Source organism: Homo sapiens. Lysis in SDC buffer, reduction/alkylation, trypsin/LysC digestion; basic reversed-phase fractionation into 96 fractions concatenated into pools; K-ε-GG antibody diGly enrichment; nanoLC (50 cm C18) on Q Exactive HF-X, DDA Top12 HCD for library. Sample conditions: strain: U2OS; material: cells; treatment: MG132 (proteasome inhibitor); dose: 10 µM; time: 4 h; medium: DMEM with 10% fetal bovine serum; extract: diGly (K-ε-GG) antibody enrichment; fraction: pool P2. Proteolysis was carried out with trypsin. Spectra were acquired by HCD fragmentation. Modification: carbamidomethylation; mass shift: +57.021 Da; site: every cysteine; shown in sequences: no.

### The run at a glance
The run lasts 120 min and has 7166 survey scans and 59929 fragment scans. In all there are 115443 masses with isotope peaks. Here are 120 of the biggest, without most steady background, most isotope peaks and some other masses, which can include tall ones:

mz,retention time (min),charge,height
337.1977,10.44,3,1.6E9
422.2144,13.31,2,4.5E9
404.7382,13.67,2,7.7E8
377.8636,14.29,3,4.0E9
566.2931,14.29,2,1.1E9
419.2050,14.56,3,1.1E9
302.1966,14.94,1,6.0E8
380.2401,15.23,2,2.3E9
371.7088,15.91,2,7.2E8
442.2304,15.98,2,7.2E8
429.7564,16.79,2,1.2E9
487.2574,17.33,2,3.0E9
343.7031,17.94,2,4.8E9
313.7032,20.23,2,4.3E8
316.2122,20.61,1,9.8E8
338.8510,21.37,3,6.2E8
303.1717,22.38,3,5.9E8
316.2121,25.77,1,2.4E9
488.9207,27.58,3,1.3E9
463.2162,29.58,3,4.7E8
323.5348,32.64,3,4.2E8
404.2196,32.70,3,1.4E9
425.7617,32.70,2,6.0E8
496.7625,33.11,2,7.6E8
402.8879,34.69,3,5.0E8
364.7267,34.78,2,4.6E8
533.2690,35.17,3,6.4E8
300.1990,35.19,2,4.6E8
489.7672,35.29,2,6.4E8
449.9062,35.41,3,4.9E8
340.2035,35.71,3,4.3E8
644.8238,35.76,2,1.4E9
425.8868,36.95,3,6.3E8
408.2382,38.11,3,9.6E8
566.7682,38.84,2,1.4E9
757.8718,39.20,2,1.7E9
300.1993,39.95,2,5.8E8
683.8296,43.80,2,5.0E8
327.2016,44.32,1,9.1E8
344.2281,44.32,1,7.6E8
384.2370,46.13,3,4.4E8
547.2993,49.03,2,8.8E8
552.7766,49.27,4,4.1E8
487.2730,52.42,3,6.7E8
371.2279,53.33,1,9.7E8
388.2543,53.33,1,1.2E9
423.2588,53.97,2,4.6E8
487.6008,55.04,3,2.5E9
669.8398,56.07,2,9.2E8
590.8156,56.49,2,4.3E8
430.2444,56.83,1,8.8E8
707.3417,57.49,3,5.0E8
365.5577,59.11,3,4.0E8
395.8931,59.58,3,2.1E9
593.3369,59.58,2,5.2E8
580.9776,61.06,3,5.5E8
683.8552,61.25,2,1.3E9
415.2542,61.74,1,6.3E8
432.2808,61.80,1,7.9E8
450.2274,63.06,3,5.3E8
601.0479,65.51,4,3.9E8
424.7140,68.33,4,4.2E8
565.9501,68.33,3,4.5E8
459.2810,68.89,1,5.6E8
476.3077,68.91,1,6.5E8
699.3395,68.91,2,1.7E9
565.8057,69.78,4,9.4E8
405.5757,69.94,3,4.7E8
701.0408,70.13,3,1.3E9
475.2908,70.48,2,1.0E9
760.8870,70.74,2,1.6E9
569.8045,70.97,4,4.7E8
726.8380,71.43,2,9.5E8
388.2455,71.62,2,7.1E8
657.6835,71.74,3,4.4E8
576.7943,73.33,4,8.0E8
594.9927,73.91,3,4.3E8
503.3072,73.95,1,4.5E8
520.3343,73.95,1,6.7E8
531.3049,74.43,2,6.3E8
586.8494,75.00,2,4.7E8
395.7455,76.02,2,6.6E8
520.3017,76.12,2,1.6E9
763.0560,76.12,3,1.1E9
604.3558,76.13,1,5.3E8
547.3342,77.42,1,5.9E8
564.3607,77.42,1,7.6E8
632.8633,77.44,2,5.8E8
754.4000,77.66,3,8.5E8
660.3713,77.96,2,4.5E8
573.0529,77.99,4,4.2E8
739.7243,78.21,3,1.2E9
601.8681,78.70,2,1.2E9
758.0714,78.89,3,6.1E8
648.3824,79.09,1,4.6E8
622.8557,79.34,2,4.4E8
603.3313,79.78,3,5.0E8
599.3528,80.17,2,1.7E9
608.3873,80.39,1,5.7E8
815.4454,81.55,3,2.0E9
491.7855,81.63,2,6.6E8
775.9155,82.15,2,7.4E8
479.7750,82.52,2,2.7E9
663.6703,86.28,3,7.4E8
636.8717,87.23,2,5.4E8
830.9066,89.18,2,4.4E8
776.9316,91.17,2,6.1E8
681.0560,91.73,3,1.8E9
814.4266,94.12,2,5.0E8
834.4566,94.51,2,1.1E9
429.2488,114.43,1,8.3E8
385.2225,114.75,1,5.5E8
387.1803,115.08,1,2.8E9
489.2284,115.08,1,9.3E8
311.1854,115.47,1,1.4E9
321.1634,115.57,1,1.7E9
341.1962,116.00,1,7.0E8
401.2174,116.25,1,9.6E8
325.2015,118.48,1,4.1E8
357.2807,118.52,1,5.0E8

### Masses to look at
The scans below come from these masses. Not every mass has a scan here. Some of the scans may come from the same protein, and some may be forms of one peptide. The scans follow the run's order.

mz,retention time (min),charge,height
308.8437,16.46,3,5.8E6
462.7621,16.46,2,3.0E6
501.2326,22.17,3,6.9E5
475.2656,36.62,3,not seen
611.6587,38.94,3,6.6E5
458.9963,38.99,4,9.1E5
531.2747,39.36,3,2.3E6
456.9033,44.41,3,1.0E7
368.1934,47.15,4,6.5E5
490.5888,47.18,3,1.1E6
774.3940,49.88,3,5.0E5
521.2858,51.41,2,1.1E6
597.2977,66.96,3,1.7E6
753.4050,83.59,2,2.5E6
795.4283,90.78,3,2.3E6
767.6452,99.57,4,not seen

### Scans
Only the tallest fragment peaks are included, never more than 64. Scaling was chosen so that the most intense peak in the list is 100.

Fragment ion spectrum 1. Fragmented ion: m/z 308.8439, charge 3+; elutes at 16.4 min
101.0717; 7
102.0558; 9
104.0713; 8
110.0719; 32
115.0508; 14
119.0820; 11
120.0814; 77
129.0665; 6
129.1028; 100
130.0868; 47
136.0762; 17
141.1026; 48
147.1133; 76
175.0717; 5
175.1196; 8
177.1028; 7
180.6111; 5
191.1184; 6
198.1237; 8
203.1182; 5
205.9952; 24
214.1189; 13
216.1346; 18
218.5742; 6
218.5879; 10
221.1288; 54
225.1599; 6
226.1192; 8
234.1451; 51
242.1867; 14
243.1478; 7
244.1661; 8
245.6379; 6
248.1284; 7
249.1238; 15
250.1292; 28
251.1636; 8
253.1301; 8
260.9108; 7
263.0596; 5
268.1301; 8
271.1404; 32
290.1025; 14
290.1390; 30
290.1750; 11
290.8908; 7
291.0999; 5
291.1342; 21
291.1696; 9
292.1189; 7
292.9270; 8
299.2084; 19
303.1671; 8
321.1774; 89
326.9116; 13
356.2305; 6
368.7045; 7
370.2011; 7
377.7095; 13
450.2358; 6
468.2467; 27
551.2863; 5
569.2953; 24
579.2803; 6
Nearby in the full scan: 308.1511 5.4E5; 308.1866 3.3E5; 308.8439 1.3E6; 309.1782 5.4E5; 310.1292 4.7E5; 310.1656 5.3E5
Fragment ions: 147.11 y1 +K, 234.15 y2 +S, 321.18 y3 +S, 468.25 y4 +F, 569.30 y5 +T, 356.23 b2 +LK[+114.0429], 129.10 y1-H2O, 130.09 y1-NH3, 216.13 y2-H2O, 450.24 y4-H2O, 551.29 y5-H2O, 303.17 precursor-NH3(3+), 120.08 imm F
Best match: LK[+114.0429]TFSSK
Reliability: confident, 99%

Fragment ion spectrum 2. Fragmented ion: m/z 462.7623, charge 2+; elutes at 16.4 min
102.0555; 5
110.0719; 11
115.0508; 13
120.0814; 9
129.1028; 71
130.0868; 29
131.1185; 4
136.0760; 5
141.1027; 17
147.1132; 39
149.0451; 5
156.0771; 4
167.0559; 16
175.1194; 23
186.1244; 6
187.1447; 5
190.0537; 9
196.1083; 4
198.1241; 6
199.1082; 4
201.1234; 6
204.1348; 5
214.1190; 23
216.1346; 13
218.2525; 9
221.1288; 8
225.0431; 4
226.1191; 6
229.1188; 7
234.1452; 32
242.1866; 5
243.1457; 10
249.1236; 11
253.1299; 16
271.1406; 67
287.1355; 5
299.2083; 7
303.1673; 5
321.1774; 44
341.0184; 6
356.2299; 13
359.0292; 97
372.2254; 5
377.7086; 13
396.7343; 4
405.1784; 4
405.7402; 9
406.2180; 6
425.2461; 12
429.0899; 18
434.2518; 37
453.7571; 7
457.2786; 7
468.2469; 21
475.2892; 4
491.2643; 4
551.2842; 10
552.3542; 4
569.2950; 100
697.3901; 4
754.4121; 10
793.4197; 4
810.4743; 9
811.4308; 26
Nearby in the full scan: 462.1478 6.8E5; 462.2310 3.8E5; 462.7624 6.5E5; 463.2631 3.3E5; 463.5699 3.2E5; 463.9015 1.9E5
The same neutral mass as scan 1, at another charge and at about the same time. Shared peaks include that scan's b2, y1, y2, y3, y4 and y5.
Fragment ions: 147.11 y1 +K, 234.15 y2 +S, 321.18 y3 +S, 468.25 y4 +F, 569.30 y5 +T, 811.43 y6 +K[+114.0429], 406.22 y6(2+), 356.23 b2 +LK[+114.0429], 457.28 b3 +T, 129.10 y1-H2O, 130.09 y1-NH3, 216.13 y2-H2O, 303.17 y3-H2O, 551.28 y5-H2O, 793.42 y6-H2O, 453.76 precursor-H2O(2+), 491.26 int K[+114.0429]TF, 120.08 imm F
Best match: LK[+114.0429]TFSSK
Reliability: confident, 99%

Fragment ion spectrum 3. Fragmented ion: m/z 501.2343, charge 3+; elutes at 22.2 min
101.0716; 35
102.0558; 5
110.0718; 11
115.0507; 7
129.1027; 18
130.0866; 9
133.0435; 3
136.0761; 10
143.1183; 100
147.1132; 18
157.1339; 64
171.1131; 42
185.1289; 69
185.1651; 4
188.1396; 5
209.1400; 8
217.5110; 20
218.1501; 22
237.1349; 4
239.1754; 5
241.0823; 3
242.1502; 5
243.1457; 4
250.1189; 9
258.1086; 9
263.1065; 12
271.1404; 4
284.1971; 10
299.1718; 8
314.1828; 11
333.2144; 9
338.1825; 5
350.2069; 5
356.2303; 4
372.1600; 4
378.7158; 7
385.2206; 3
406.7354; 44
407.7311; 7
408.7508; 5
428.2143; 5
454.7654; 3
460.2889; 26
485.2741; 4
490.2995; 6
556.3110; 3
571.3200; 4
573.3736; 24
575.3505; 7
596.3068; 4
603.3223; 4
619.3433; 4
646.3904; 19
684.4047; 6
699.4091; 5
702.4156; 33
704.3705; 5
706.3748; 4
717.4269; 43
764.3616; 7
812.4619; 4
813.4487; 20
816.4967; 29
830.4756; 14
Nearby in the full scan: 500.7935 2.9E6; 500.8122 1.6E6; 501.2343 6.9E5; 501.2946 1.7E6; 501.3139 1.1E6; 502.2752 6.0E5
Fragment ions: 147.11 y1 +K, 490.30 y3 +K[+114.0429]T, 619.34 y4 +E, 706.37 y5 +S, 129.10 y1-H2O, 130.09 y1-NH3, 237.13 y3-NH3(2+), 250.12 a2, 102.06 imm E, 136.08 imm Y
Best match: NYELM[+15.9949]ESEK[+114.0429]TK
Reliability: fairly confident, 90%

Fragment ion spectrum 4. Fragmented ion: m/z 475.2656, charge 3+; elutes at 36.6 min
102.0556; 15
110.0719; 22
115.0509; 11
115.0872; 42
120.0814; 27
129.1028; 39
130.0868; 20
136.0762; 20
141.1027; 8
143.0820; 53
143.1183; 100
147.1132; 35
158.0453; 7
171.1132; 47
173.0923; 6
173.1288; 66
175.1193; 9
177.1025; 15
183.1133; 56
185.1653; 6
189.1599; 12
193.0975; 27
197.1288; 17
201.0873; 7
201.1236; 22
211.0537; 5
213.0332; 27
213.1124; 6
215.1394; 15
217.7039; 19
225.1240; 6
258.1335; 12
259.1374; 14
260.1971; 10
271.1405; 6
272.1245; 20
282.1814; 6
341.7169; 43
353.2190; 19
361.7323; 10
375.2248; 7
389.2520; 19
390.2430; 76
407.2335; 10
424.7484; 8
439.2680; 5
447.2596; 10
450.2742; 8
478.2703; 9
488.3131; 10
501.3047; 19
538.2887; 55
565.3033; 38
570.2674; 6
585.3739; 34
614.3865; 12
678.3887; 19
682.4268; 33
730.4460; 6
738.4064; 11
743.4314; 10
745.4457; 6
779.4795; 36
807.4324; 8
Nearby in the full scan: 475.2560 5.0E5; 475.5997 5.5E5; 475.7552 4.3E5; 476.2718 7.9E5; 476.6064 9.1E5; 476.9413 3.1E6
Fragment ions: 147.11 y1 +K, 585.37 y5, 682.43 y6 +P, 341.72 y6(2+), 173.09 b3(2+) +TKD, 259.14 b5(2+) +AT, 129.10 y1-H2O, 130.09 y1-NH3
Best match: TKDATPQPDILPK
Reliability: doubtful, 25%

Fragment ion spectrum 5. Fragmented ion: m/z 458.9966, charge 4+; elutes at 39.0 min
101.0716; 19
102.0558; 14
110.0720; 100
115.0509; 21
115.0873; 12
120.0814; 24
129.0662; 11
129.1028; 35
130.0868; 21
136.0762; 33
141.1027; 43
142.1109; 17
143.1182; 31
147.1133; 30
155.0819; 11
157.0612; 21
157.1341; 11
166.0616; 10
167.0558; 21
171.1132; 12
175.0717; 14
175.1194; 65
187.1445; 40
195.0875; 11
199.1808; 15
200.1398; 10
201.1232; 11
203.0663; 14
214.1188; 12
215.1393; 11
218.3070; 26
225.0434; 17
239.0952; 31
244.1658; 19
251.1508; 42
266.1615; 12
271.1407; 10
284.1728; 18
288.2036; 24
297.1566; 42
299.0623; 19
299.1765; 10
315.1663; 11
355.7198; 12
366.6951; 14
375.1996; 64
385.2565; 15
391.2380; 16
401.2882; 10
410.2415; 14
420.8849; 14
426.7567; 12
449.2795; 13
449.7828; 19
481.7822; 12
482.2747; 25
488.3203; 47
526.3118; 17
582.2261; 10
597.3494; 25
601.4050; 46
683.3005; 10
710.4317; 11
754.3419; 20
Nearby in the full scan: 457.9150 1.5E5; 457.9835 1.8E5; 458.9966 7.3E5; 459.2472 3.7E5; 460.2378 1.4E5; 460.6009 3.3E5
Fragment ions: 147.11 y1 +K, 284.17 y2 +H, 526.31 y3 +K[+114.0429], 597.35 y4 +A, 299.18 y4(2+), 710.43 y5 +L, 355.72 y5(2+), 391.24 y6(2+) +A, 426.76 y7(2+) +A, 203.07 b2 +SD, 683.30 b6, 754.34 b7 +A, 129.10 y1-H2O, 130.09 y1-NH3, 266.16 y2-H2O, 482.27 y8-NH3(2+), 175.07 a2, 271.14 int QAA, 101.07 imm Q, 102.06 imm E, 110.07 imm H
Best match: SDIHTEAVQAALAK[+114.0429]HK
Reliability: confident, 99%

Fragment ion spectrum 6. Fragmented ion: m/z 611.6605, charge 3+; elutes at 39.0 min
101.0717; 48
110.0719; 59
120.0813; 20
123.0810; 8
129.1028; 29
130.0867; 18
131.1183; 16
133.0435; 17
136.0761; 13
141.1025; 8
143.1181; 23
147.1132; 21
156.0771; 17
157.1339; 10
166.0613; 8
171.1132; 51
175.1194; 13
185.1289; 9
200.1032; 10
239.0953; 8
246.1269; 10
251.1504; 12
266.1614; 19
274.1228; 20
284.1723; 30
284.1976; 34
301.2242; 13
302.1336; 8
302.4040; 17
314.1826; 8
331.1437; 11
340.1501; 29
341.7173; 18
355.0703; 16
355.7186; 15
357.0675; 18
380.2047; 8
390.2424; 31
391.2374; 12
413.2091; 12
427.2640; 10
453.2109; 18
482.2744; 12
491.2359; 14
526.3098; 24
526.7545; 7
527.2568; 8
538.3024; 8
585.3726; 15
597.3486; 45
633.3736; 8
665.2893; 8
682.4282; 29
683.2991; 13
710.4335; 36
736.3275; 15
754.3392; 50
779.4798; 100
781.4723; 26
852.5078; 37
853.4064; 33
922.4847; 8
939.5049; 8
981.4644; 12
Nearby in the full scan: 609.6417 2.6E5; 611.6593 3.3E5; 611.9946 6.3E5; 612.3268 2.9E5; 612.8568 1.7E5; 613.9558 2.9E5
The same neutral mass as scan 5, in a different charge state and at about the same time. Recurring here: that scan's b7, y1, y2, y3, y4, y5, y5(2+) and y6(2+).
Fragment ions: 147.11 y1 +K, 284.17 y2 +H, 526.31 y3 +K[+114.0429], 597.35 y4 +A, 710.43 y5 +L, 355.72 y5(2+), 781.47 y6 +A, 391.24 y6(2+), 852.51 y7 +A, 453.21 b4, 683.30 b6 +TE, 754.34 b7 +A, 853.41 b8 +V, 981.46 b9 +Q, 491.24 b9(2+), 526.75 b10(2+) +A, 129.10 y1-H2O, 130.09 y1-NH3, 266.16 y2-H2O, 482.27 y8-NH3(2+), 665.29 b6-H2O, 736.33 b7-H2O, 302.13 int TEA, 427.26 int LAK[+114.0429], 101.07 imm Q, 110.07 imm H, 527.26 b10(2+)+i
Best match: SDIHTEAVQAALAK[+114.0429]HK
Reliability: confident, 99%

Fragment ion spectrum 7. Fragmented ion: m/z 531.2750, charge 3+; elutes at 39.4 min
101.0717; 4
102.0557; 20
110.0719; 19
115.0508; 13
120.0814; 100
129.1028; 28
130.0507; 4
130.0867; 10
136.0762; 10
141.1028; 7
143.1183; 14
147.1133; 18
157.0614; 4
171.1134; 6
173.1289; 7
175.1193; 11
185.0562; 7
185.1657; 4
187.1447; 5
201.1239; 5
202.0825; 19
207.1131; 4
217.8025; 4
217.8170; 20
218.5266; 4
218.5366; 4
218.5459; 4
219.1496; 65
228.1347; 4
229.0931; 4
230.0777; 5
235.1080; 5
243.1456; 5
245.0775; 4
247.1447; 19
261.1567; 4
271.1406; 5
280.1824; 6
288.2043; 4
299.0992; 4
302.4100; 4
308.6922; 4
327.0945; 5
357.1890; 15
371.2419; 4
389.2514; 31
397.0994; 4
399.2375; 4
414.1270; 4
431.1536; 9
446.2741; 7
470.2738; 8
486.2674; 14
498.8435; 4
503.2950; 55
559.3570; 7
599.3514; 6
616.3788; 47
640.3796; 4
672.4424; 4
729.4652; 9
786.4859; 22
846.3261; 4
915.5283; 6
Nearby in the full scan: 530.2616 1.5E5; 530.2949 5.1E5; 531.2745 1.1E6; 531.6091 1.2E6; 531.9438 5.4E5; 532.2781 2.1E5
Fragment ions: 147.11 y1 +K, 389.25 y2 +K[+114.0429], 503.30 y3 +N, 616.38 y4 +I, 308.69 y4(2+), 729.47 y5 +L, 786.49 y6 +G, 915.53 y7 +E, 247.14 b2 +VF, 129.10 y1-H2O, 130.09 y1-NH3, 371.24 y2-H2O, 486.27 y3-NH3, 599.35 y4-NH3, 846.33 b8-NH3, 219.15 a2, 143.12 int GL-CO, 171.11 int GL, 202.08 int SN, 207.11 int FS-CO, 228.13 int IN, 229.09 int NN, 230.08 int ND, 235.11 int FS, 245.08 int DE, 357.19 int NK[+114.0429], 431.15 int SNND, 470.27 int INK[+114.0429], 102.06 imm E, 120.08 imm F
Best match: VFSNNDEGLINK[+114.0429]K
Reliability: confident, 99%

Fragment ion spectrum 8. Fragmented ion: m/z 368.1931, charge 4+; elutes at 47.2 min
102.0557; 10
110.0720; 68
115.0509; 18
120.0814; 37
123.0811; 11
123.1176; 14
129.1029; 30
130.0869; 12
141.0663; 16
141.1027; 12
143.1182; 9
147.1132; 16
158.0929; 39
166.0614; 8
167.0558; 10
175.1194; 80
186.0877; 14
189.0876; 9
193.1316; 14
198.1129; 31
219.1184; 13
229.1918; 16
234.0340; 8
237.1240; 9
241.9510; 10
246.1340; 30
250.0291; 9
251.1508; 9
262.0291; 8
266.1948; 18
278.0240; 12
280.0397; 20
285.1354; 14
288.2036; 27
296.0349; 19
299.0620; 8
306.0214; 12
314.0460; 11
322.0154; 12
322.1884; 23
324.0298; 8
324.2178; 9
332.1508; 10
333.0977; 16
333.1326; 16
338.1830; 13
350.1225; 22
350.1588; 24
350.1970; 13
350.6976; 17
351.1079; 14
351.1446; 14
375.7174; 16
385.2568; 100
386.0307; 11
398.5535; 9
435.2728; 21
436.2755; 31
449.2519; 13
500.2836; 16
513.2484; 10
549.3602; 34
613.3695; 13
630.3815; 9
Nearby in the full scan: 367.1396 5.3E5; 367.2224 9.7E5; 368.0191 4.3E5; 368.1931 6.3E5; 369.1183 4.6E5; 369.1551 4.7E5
Fragment ions: 175.12 y1 +R, 288.20 y2 +L, 385.26 y3 +P, 193.13 y3(2+), 500.28 y4 +D, 613.37 y5 +I, 375.72 y6(2+) +H, 449.25 y7(2+) +F, 158.09 y1-NH3, 513.25 int FHID, 102.06 imm E, 110.07 imm H, 120.08 imm F
Best match: NSEK[+114.0429]FHIDPLR
Reliability: confident, 99%

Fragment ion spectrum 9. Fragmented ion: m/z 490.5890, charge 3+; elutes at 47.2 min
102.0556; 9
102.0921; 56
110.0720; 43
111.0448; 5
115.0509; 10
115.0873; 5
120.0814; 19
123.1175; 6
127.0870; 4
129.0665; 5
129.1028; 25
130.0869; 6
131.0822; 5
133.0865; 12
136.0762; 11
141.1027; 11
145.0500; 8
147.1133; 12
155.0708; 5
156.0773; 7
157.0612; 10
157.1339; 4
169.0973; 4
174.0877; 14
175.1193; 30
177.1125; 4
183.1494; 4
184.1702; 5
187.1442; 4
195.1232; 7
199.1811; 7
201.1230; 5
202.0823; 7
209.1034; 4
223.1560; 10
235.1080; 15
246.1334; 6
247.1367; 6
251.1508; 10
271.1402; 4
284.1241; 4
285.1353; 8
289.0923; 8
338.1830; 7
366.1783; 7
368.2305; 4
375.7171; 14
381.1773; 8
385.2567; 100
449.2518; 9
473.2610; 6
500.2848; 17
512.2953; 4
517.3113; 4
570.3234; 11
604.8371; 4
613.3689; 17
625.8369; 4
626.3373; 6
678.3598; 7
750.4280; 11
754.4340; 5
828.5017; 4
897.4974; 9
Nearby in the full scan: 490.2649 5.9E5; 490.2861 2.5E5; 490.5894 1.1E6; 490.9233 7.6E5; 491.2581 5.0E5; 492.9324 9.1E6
Same neutral mass as scan 8, in a different charge state and at about the same time. Shared peaks include scan 8's y1, y3, y4, y5, y6(2+) and y7(2+).
Fragment ions: 175.12 y1 +R, 385.26 y3 +PL, 500.28 y4 +D, 613.37 y5 +I, 750.43 y6 +H, 375.72 y6(2+), 897.50 y7 +F, 449.25 y7(2+), 570.32 y8(2+) +K[+114.0429], 678.36 y10(2+) +SE, 202.08 b2 +NS, 368.23 y3-NH3, 625.84 y9-H2O(2+), 174.09 a2, 223.16 int HI-CO, 251.15 int HI, 285.14 int FH, 366.18 int HID, 102.06 imm E, 110.07 imm H, 120.08 imm F, 626.34 y9-H2O(2+)+i
Best match: NSEK[+114.0429]FHIDPLR
Reliability: confident, 99%

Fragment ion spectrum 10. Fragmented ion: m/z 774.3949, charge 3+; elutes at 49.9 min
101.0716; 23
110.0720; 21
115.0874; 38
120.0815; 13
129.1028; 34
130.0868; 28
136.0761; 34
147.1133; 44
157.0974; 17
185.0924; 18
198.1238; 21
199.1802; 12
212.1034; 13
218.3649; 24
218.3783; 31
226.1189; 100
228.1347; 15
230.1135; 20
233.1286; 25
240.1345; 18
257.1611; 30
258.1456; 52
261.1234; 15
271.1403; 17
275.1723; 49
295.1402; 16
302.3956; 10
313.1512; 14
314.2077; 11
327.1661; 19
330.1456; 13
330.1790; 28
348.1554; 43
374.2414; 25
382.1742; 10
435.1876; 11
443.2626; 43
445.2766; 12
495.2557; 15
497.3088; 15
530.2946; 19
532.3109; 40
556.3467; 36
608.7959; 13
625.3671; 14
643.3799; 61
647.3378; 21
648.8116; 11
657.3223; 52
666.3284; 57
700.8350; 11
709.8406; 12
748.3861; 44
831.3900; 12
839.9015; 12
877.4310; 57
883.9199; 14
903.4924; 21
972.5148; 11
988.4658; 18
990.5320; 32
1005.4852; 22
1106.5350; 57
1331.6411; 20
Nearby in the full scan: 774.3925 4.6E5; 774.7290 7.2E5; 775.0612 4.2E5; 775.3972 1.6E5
Fragment ions: 147.11 y1 +K, 275.17 y2 +Q, 374.24 y3 +V, 445.28 y4 +A, 532.31 y5 +S, 647.34 y6 +D, 748.39 y7 +T, 877.43 y8 +E, 1005.49 y9 +Q, 1106.54 y10 +T, 1331.64 y12 +PQ, 666.33 y12(2+), 709.84 y13(2+) +S, 839.90 y15(2+) +PY, 330.18 b2 +SK[+114.0429], 443.26 b3 +L, 556.35 b4 +L, 643.38 b5 +S, 903.49 b7 +PY, 990.53 b8 +S, 129.10 y1-H2O, 130.09 y1-NH3, 257.16 y2-H2O, 258.15 y2-NH3, 988.47 y9-NH3, 608.80 y11-H2O(2+), 657.32 y12-H2O(2+), 700.84 y13-H2O(2+), 831.39 y15-NH3(2+), 313.15 b2-NH3, 625.37 b5-H2O, 972.51 b8-H2O, 157.10 int SP-CO, 185.09 int SP, 198.12 int PQ-CO, 212.10 int QT-H2O, 226.12 int PQ, 228.13 int VQ, 230.11 int QT, 233.13 int PY-CO, 261.12 int PY, 314.21 int LLS, 327.17 int PQT, 330.15 int SPY-H2O, 348.16 int SPY, 435.19 int SPYS, 101.07 imm Q, 136.08 imm Y
Best match: SK[+114.0429]LLSPYSPQTQETDSAVQK
Reliability: confident, 99%

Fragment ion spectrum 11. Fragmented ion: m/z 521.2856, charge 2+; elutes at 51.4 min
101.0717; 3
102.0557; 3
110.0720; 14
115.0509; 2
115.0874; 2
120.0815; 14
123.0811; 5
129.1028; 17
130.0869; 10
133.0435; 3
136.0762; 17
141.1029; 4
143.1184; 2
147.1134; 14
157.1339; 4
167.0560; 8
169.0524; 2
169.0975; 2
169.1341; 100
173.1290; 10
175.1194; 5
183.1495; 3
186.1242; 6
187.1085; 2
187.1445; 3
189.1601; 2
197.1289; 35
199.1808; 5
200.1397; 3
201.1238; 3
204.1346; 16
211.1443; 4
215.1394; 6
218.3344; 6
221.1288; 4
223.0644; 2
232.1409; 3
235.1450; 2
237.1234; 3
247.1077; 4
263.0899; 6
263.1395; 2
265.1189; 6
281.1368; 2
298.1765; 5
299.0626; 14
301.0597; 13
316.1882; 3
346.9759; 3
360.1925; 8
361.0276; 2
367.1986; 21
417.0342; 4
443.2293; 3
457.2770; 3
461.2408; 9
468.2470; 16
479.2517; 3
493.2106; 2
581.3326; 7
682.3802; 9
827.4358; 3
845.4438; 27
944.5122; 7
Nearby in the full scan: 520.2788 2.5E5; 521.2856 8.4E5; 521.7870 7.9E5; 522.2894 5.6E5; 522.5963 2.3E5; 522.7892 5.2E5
Fragment ions: 147.11 y1 +K, 204.13 y2 +G, 367.20 y3 +Y, 468.25 y4 +T, 581.33 y5 +L, 682.38 y6 +T, 845.44 y7 +Y, 944.51 y8 +V, 197.13 b2 +PV, 360.19 b3 +Y, 461.24 b4 +T, 129.10 y1-H2O, 130.09 y1-NH3, 186.12 y2-H2O, 187.11 y2-NH3, 827.44 y7-H2O, 443.23 b4-H2O, 169.13 a2, 187.14 int TL-CO, 215.14 int TL, 235.15 int VY-CO, 237.12 int YT-CO, 247.11 int YT-H2O, 263.14 int VY, 265.12 int YT, 298.18 int TLT-H2O, 316.19 int TLT, 479.25 int YTLT, 136.08 imm Y
Best match: PVYTLTYGK
Reliability: confident, 99%

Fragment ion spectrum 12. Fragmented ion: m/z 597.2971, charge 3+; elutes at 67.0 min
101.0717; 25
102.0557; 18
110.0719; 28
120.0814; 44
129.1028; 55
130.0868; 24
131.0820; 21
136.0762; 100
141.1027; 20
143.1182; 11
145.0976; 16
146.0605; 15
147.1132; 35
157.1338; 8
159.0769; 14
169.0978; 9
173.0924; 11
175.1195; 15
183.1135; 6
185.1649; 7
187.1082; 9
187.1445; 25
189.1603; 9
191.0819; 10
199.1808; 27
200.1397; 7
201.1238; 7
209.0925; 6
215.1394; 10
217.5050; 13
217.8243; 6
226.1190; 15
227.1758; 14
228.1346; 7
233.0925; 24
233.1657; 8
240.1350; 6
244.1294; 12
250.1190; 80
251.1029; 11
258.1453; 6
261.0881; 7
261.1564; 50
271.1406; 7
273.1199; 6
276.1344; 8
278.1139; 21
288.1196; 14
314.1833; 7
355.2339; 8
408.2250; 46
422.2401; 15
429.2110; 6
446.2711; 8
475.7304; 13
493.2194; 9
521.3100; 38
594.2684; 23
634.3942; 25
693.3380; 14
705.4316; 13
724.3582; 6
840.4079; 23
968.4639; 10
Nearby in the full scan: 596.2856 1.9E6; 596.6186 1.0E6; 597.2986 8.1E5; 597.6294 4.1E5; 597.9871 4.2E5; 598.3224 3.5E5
Fragment ions: 147.11 y1 +K, 261.16 y2 +N, 131.08 y2(2+), 408.23 y3 +F, 521.31 y4 +I, 634.39 y5 +L, 705.43 y6 +A, 278.11 b2 +NY, 129.10 y1-H2O, 130.09 y1-NH3, 244.13 y2-NH3, 261.09 b2-NH3, 250.12 a2, 145.10 int TA-CO, 173.09 int TA, 288.12 int TAD, 314.18 int K[+114.0429]A, 429.21 int DK[+114.0429]A, 120.08 imm F, 136.08 imm Y
Best match: NYTADYDK[+114.0429]ALIFNK
Reliability: confident, 99%
Likely interfering peptide: LLQFVTGTCR (2+, m/z 597.82): 175.12 y1, 227.18 b2, 355.23 b3, 493.22 y4, 594.27 y5, 693.34 y6, 840.41 y7, 968.46 y8

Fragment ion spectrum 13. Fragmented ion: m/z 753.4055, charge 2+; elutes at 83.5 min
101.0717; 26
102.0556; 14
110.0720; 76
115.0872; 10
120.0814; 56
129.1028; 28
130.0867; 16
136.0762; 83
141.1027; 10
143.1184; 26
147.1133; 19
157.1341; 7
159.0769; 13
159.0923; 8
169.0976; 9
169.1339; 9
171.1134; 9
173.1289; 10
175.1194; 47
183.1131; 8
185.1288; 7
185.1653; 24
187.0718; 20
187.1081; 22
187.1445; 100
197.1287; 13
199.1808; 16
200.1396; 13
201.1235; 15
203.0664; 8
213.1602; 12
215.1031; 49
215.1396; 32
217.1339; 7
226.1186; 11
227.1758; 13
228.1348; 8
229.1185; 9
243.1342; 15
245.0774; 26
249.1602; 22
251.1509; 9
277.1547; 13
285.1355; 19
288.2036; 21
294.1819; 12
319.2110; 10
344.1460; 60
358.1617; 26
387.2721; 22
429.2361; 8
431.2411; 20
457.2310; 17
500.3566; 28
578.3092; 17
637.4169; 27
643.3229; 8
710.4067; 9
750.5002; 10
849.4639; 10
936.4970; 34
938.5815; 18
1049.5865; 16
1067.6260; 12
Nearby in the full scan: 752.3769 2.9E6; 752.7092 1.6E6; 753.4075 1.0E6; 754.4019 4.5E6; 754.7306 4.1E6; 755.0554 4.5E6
Fragment ions: 147.11 y1 +K, 294.18 y2 +F, 431.24 y3 +H, 578.31 y4 +F, 849.46 y7 +SAI, 936.50 y8 +S, 1049.59 y9 +I, 215.10 b2 +VD, 344.15 b3 +E, 457.23 b4 +L, 129.10 y1-H2O, 130.09 y1-NH3, 277.15 y2-NH3, 187.11 a2, 429.24 a4, 358.16 int DEL, 102.06 imm E, 110.07 imm H, 120.08 imm F
Best match: VDELISSAIFHFK
Reliability: confident, 99%

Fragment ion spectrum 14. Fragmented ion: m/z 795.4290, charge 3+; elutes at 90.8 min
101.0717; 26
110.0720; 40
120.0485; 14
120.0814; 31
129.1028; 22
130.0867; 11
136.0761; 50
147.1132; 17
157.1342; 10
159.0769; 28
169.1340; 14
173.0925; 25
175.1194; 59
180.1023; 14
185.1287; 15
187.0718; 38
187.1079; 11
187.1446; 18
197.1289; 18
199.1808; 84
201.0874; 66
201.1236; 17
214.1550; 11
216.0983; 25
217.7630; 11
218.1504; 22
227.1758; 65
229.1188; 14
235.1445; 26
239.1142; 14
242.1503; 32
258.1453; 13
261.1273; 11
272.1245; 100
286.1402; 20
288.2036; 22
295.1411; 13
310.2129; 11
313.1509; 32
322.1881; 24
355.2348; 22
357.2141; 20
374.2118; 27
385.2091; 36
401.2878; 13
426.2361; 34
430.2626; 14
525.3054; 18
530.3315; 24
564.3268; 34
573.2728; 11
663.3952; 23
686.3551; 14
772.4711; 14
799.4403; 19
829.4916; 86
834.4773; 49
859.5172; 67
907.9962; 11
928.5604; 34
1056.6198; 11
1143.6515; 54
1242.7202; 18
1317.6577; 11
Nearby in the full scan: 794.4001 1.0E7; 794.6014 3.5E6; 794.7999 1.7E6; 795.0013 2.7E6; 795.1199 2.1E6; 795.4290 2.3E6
Fragment ions: 175.12 y1 +R, 322.19 y2 +F, 564.33 y3 +K[+114.0429], 663.40 y4 +V, 859.52 y6 +PV, 430.26 y6(2+), 1317.66 y10, 201.09 b2 +AE, 272.12 b3 +A, 385.21 b4 +L, 173.09 a2, 357.21 a4, 355.23 int LIQ, 101.07 imm Q, 120.08 imm F
Best match: AEALIQLLDVNDNDPVVK[+114.0429]FR as its M+1 isotope
Reliability: fairly confident, 90%

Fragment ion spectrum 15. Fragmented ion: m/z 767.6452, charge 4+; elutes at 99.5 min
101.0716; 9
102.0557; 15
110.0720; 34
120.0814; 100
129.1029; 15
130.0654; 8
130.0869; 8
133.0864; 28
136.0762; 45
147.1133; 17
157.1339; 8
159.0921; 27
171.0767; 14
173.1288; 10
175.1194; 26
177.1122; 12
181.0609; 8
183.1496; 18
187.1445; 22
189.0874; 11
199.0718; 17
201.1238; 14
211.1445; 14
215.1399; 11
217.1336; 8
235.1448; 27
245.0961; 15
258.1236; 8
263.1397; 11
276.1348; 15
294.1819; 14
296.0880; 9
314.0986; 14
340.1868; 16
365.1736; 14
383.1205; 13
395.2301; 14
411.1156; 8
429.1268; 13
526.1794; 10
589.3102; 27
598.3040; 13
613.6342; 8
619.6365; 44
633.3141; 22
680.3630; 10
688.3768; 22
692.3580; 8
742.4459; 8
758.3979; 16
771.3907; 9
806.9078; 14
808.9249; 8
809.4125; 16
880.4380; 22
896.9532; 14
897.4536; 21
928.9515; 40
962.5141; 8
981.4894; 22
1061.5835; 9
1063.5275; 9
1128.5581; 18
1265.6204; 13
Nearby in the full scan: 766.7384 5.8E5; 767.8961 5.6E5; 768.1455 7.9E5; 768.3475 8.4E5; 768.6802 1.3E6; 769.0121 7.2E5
Fragment ions: 175.12 y1 +R, 589.31 y4 +GK[+114.0429]D, 688.38 y5 +V, 1063.53 y8 +DM[+15.9949]I, 758.40 y12(2+), 808.92 y13(2+) +T, 263.14 b2 +YV, 235.14 a2, 340.19 int PIE, 101.07 imm Q, 102.06 imm E, 120.08 imm F, 136.08 imm Y, 159.09 imm W
Best match: YVWAATAGGVFQSITPIEIDM[+15.9949]IVGK[+114.0429]DR
Reliability: fairly confident, 90%
Likely interfering peptide: ESDDPM[+15.9949]AYIHFTAEGEVTFK (3+, m/z 768.34): 147.11 y1, 294.18 y2, 395.23 y3, 680.36 y6, 809.41 y7, 981.49 y9, 1128.56 y10, 1265.62 y11

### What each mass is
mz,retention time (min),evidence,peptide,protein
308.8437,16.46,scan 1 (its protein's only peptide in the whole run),LK[+114.0429]TFSSK,SOCS3 (rests on one peptide)
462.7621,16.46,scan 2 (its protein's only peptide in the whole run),LK[+114.0429]TFSSK,SOCS3 (rests on one peptide)
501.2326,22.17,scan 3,NYELM[+15.9949]ESEK[+114.0429]TK,ERLIN2
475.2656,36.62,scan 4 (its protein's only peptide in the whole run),TKDATPQPDILPK (only a guess),"ZNF114, if the peptide is right (rests on one peptide)"
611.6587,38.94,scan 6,SDIHTEAVQAALAK[+114.0429]HK,DIP2B
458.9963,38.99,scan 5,SDIHTEAVQAALAK[+114.0429]HK,DIP2B
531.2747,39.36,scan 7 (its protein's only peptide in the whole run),VFSNNDEGLINK[+114.0429]K,FBXL2 (rests on one peptide)
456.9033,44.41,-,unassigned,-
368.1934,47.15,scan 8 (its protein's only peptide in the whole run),NSEK[+114.0429]FHIDPLR,FAT4 (rests on one peptide)
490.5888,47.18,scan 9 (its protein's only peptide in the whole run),NSEK[+114.0429]FHIDPLR,FAT4 (rests on one peptide)
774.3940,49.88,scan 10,SK[+114.0429]LLSPYSPQTQETDSAVQK,DIP2B
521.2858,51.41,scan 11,PVYTLTYGK,DIP2B
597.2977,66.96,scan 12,NYTADYDK[+114.0429]ALIFNK,ERLIN2
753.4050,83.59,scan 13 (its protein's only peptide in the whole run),VDELISSAIFHFK,IFIT5 (rests on one peptide)
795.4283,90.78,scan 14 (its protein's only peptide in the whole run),AEALIQLLDVNDNDPVVK[+114.0429]FR as its M+1 isotope,FAT4 (rests on one peptide)
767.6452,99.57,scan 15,YVWAATAGGVFQSITPIEIDM[+15.9949]IVGK[+114.0429]DR,PFN2 (or a close relative)

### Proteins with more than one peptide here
- Scans 3 and 12: 2 peptides of Erlin-2 (ERLIN2, O94905). These scans cover residues 106-119 and 182-192 of its 339 residues.
- Scans 5, 6, 10 and 11: 3 peptides of Disco-interacting protein 2 homolog B (DIP2B, Q9P265). These scans cover residues 46-65, 100-115 and 365-373 of its 1576 residues.
- Scans 8, 9 and 14: 2 peptides of Protocadherin Fat 4 (FAT4, Q6V0I7). These scans cover residues 337-356 and 2509-2519 of its 4981 residues.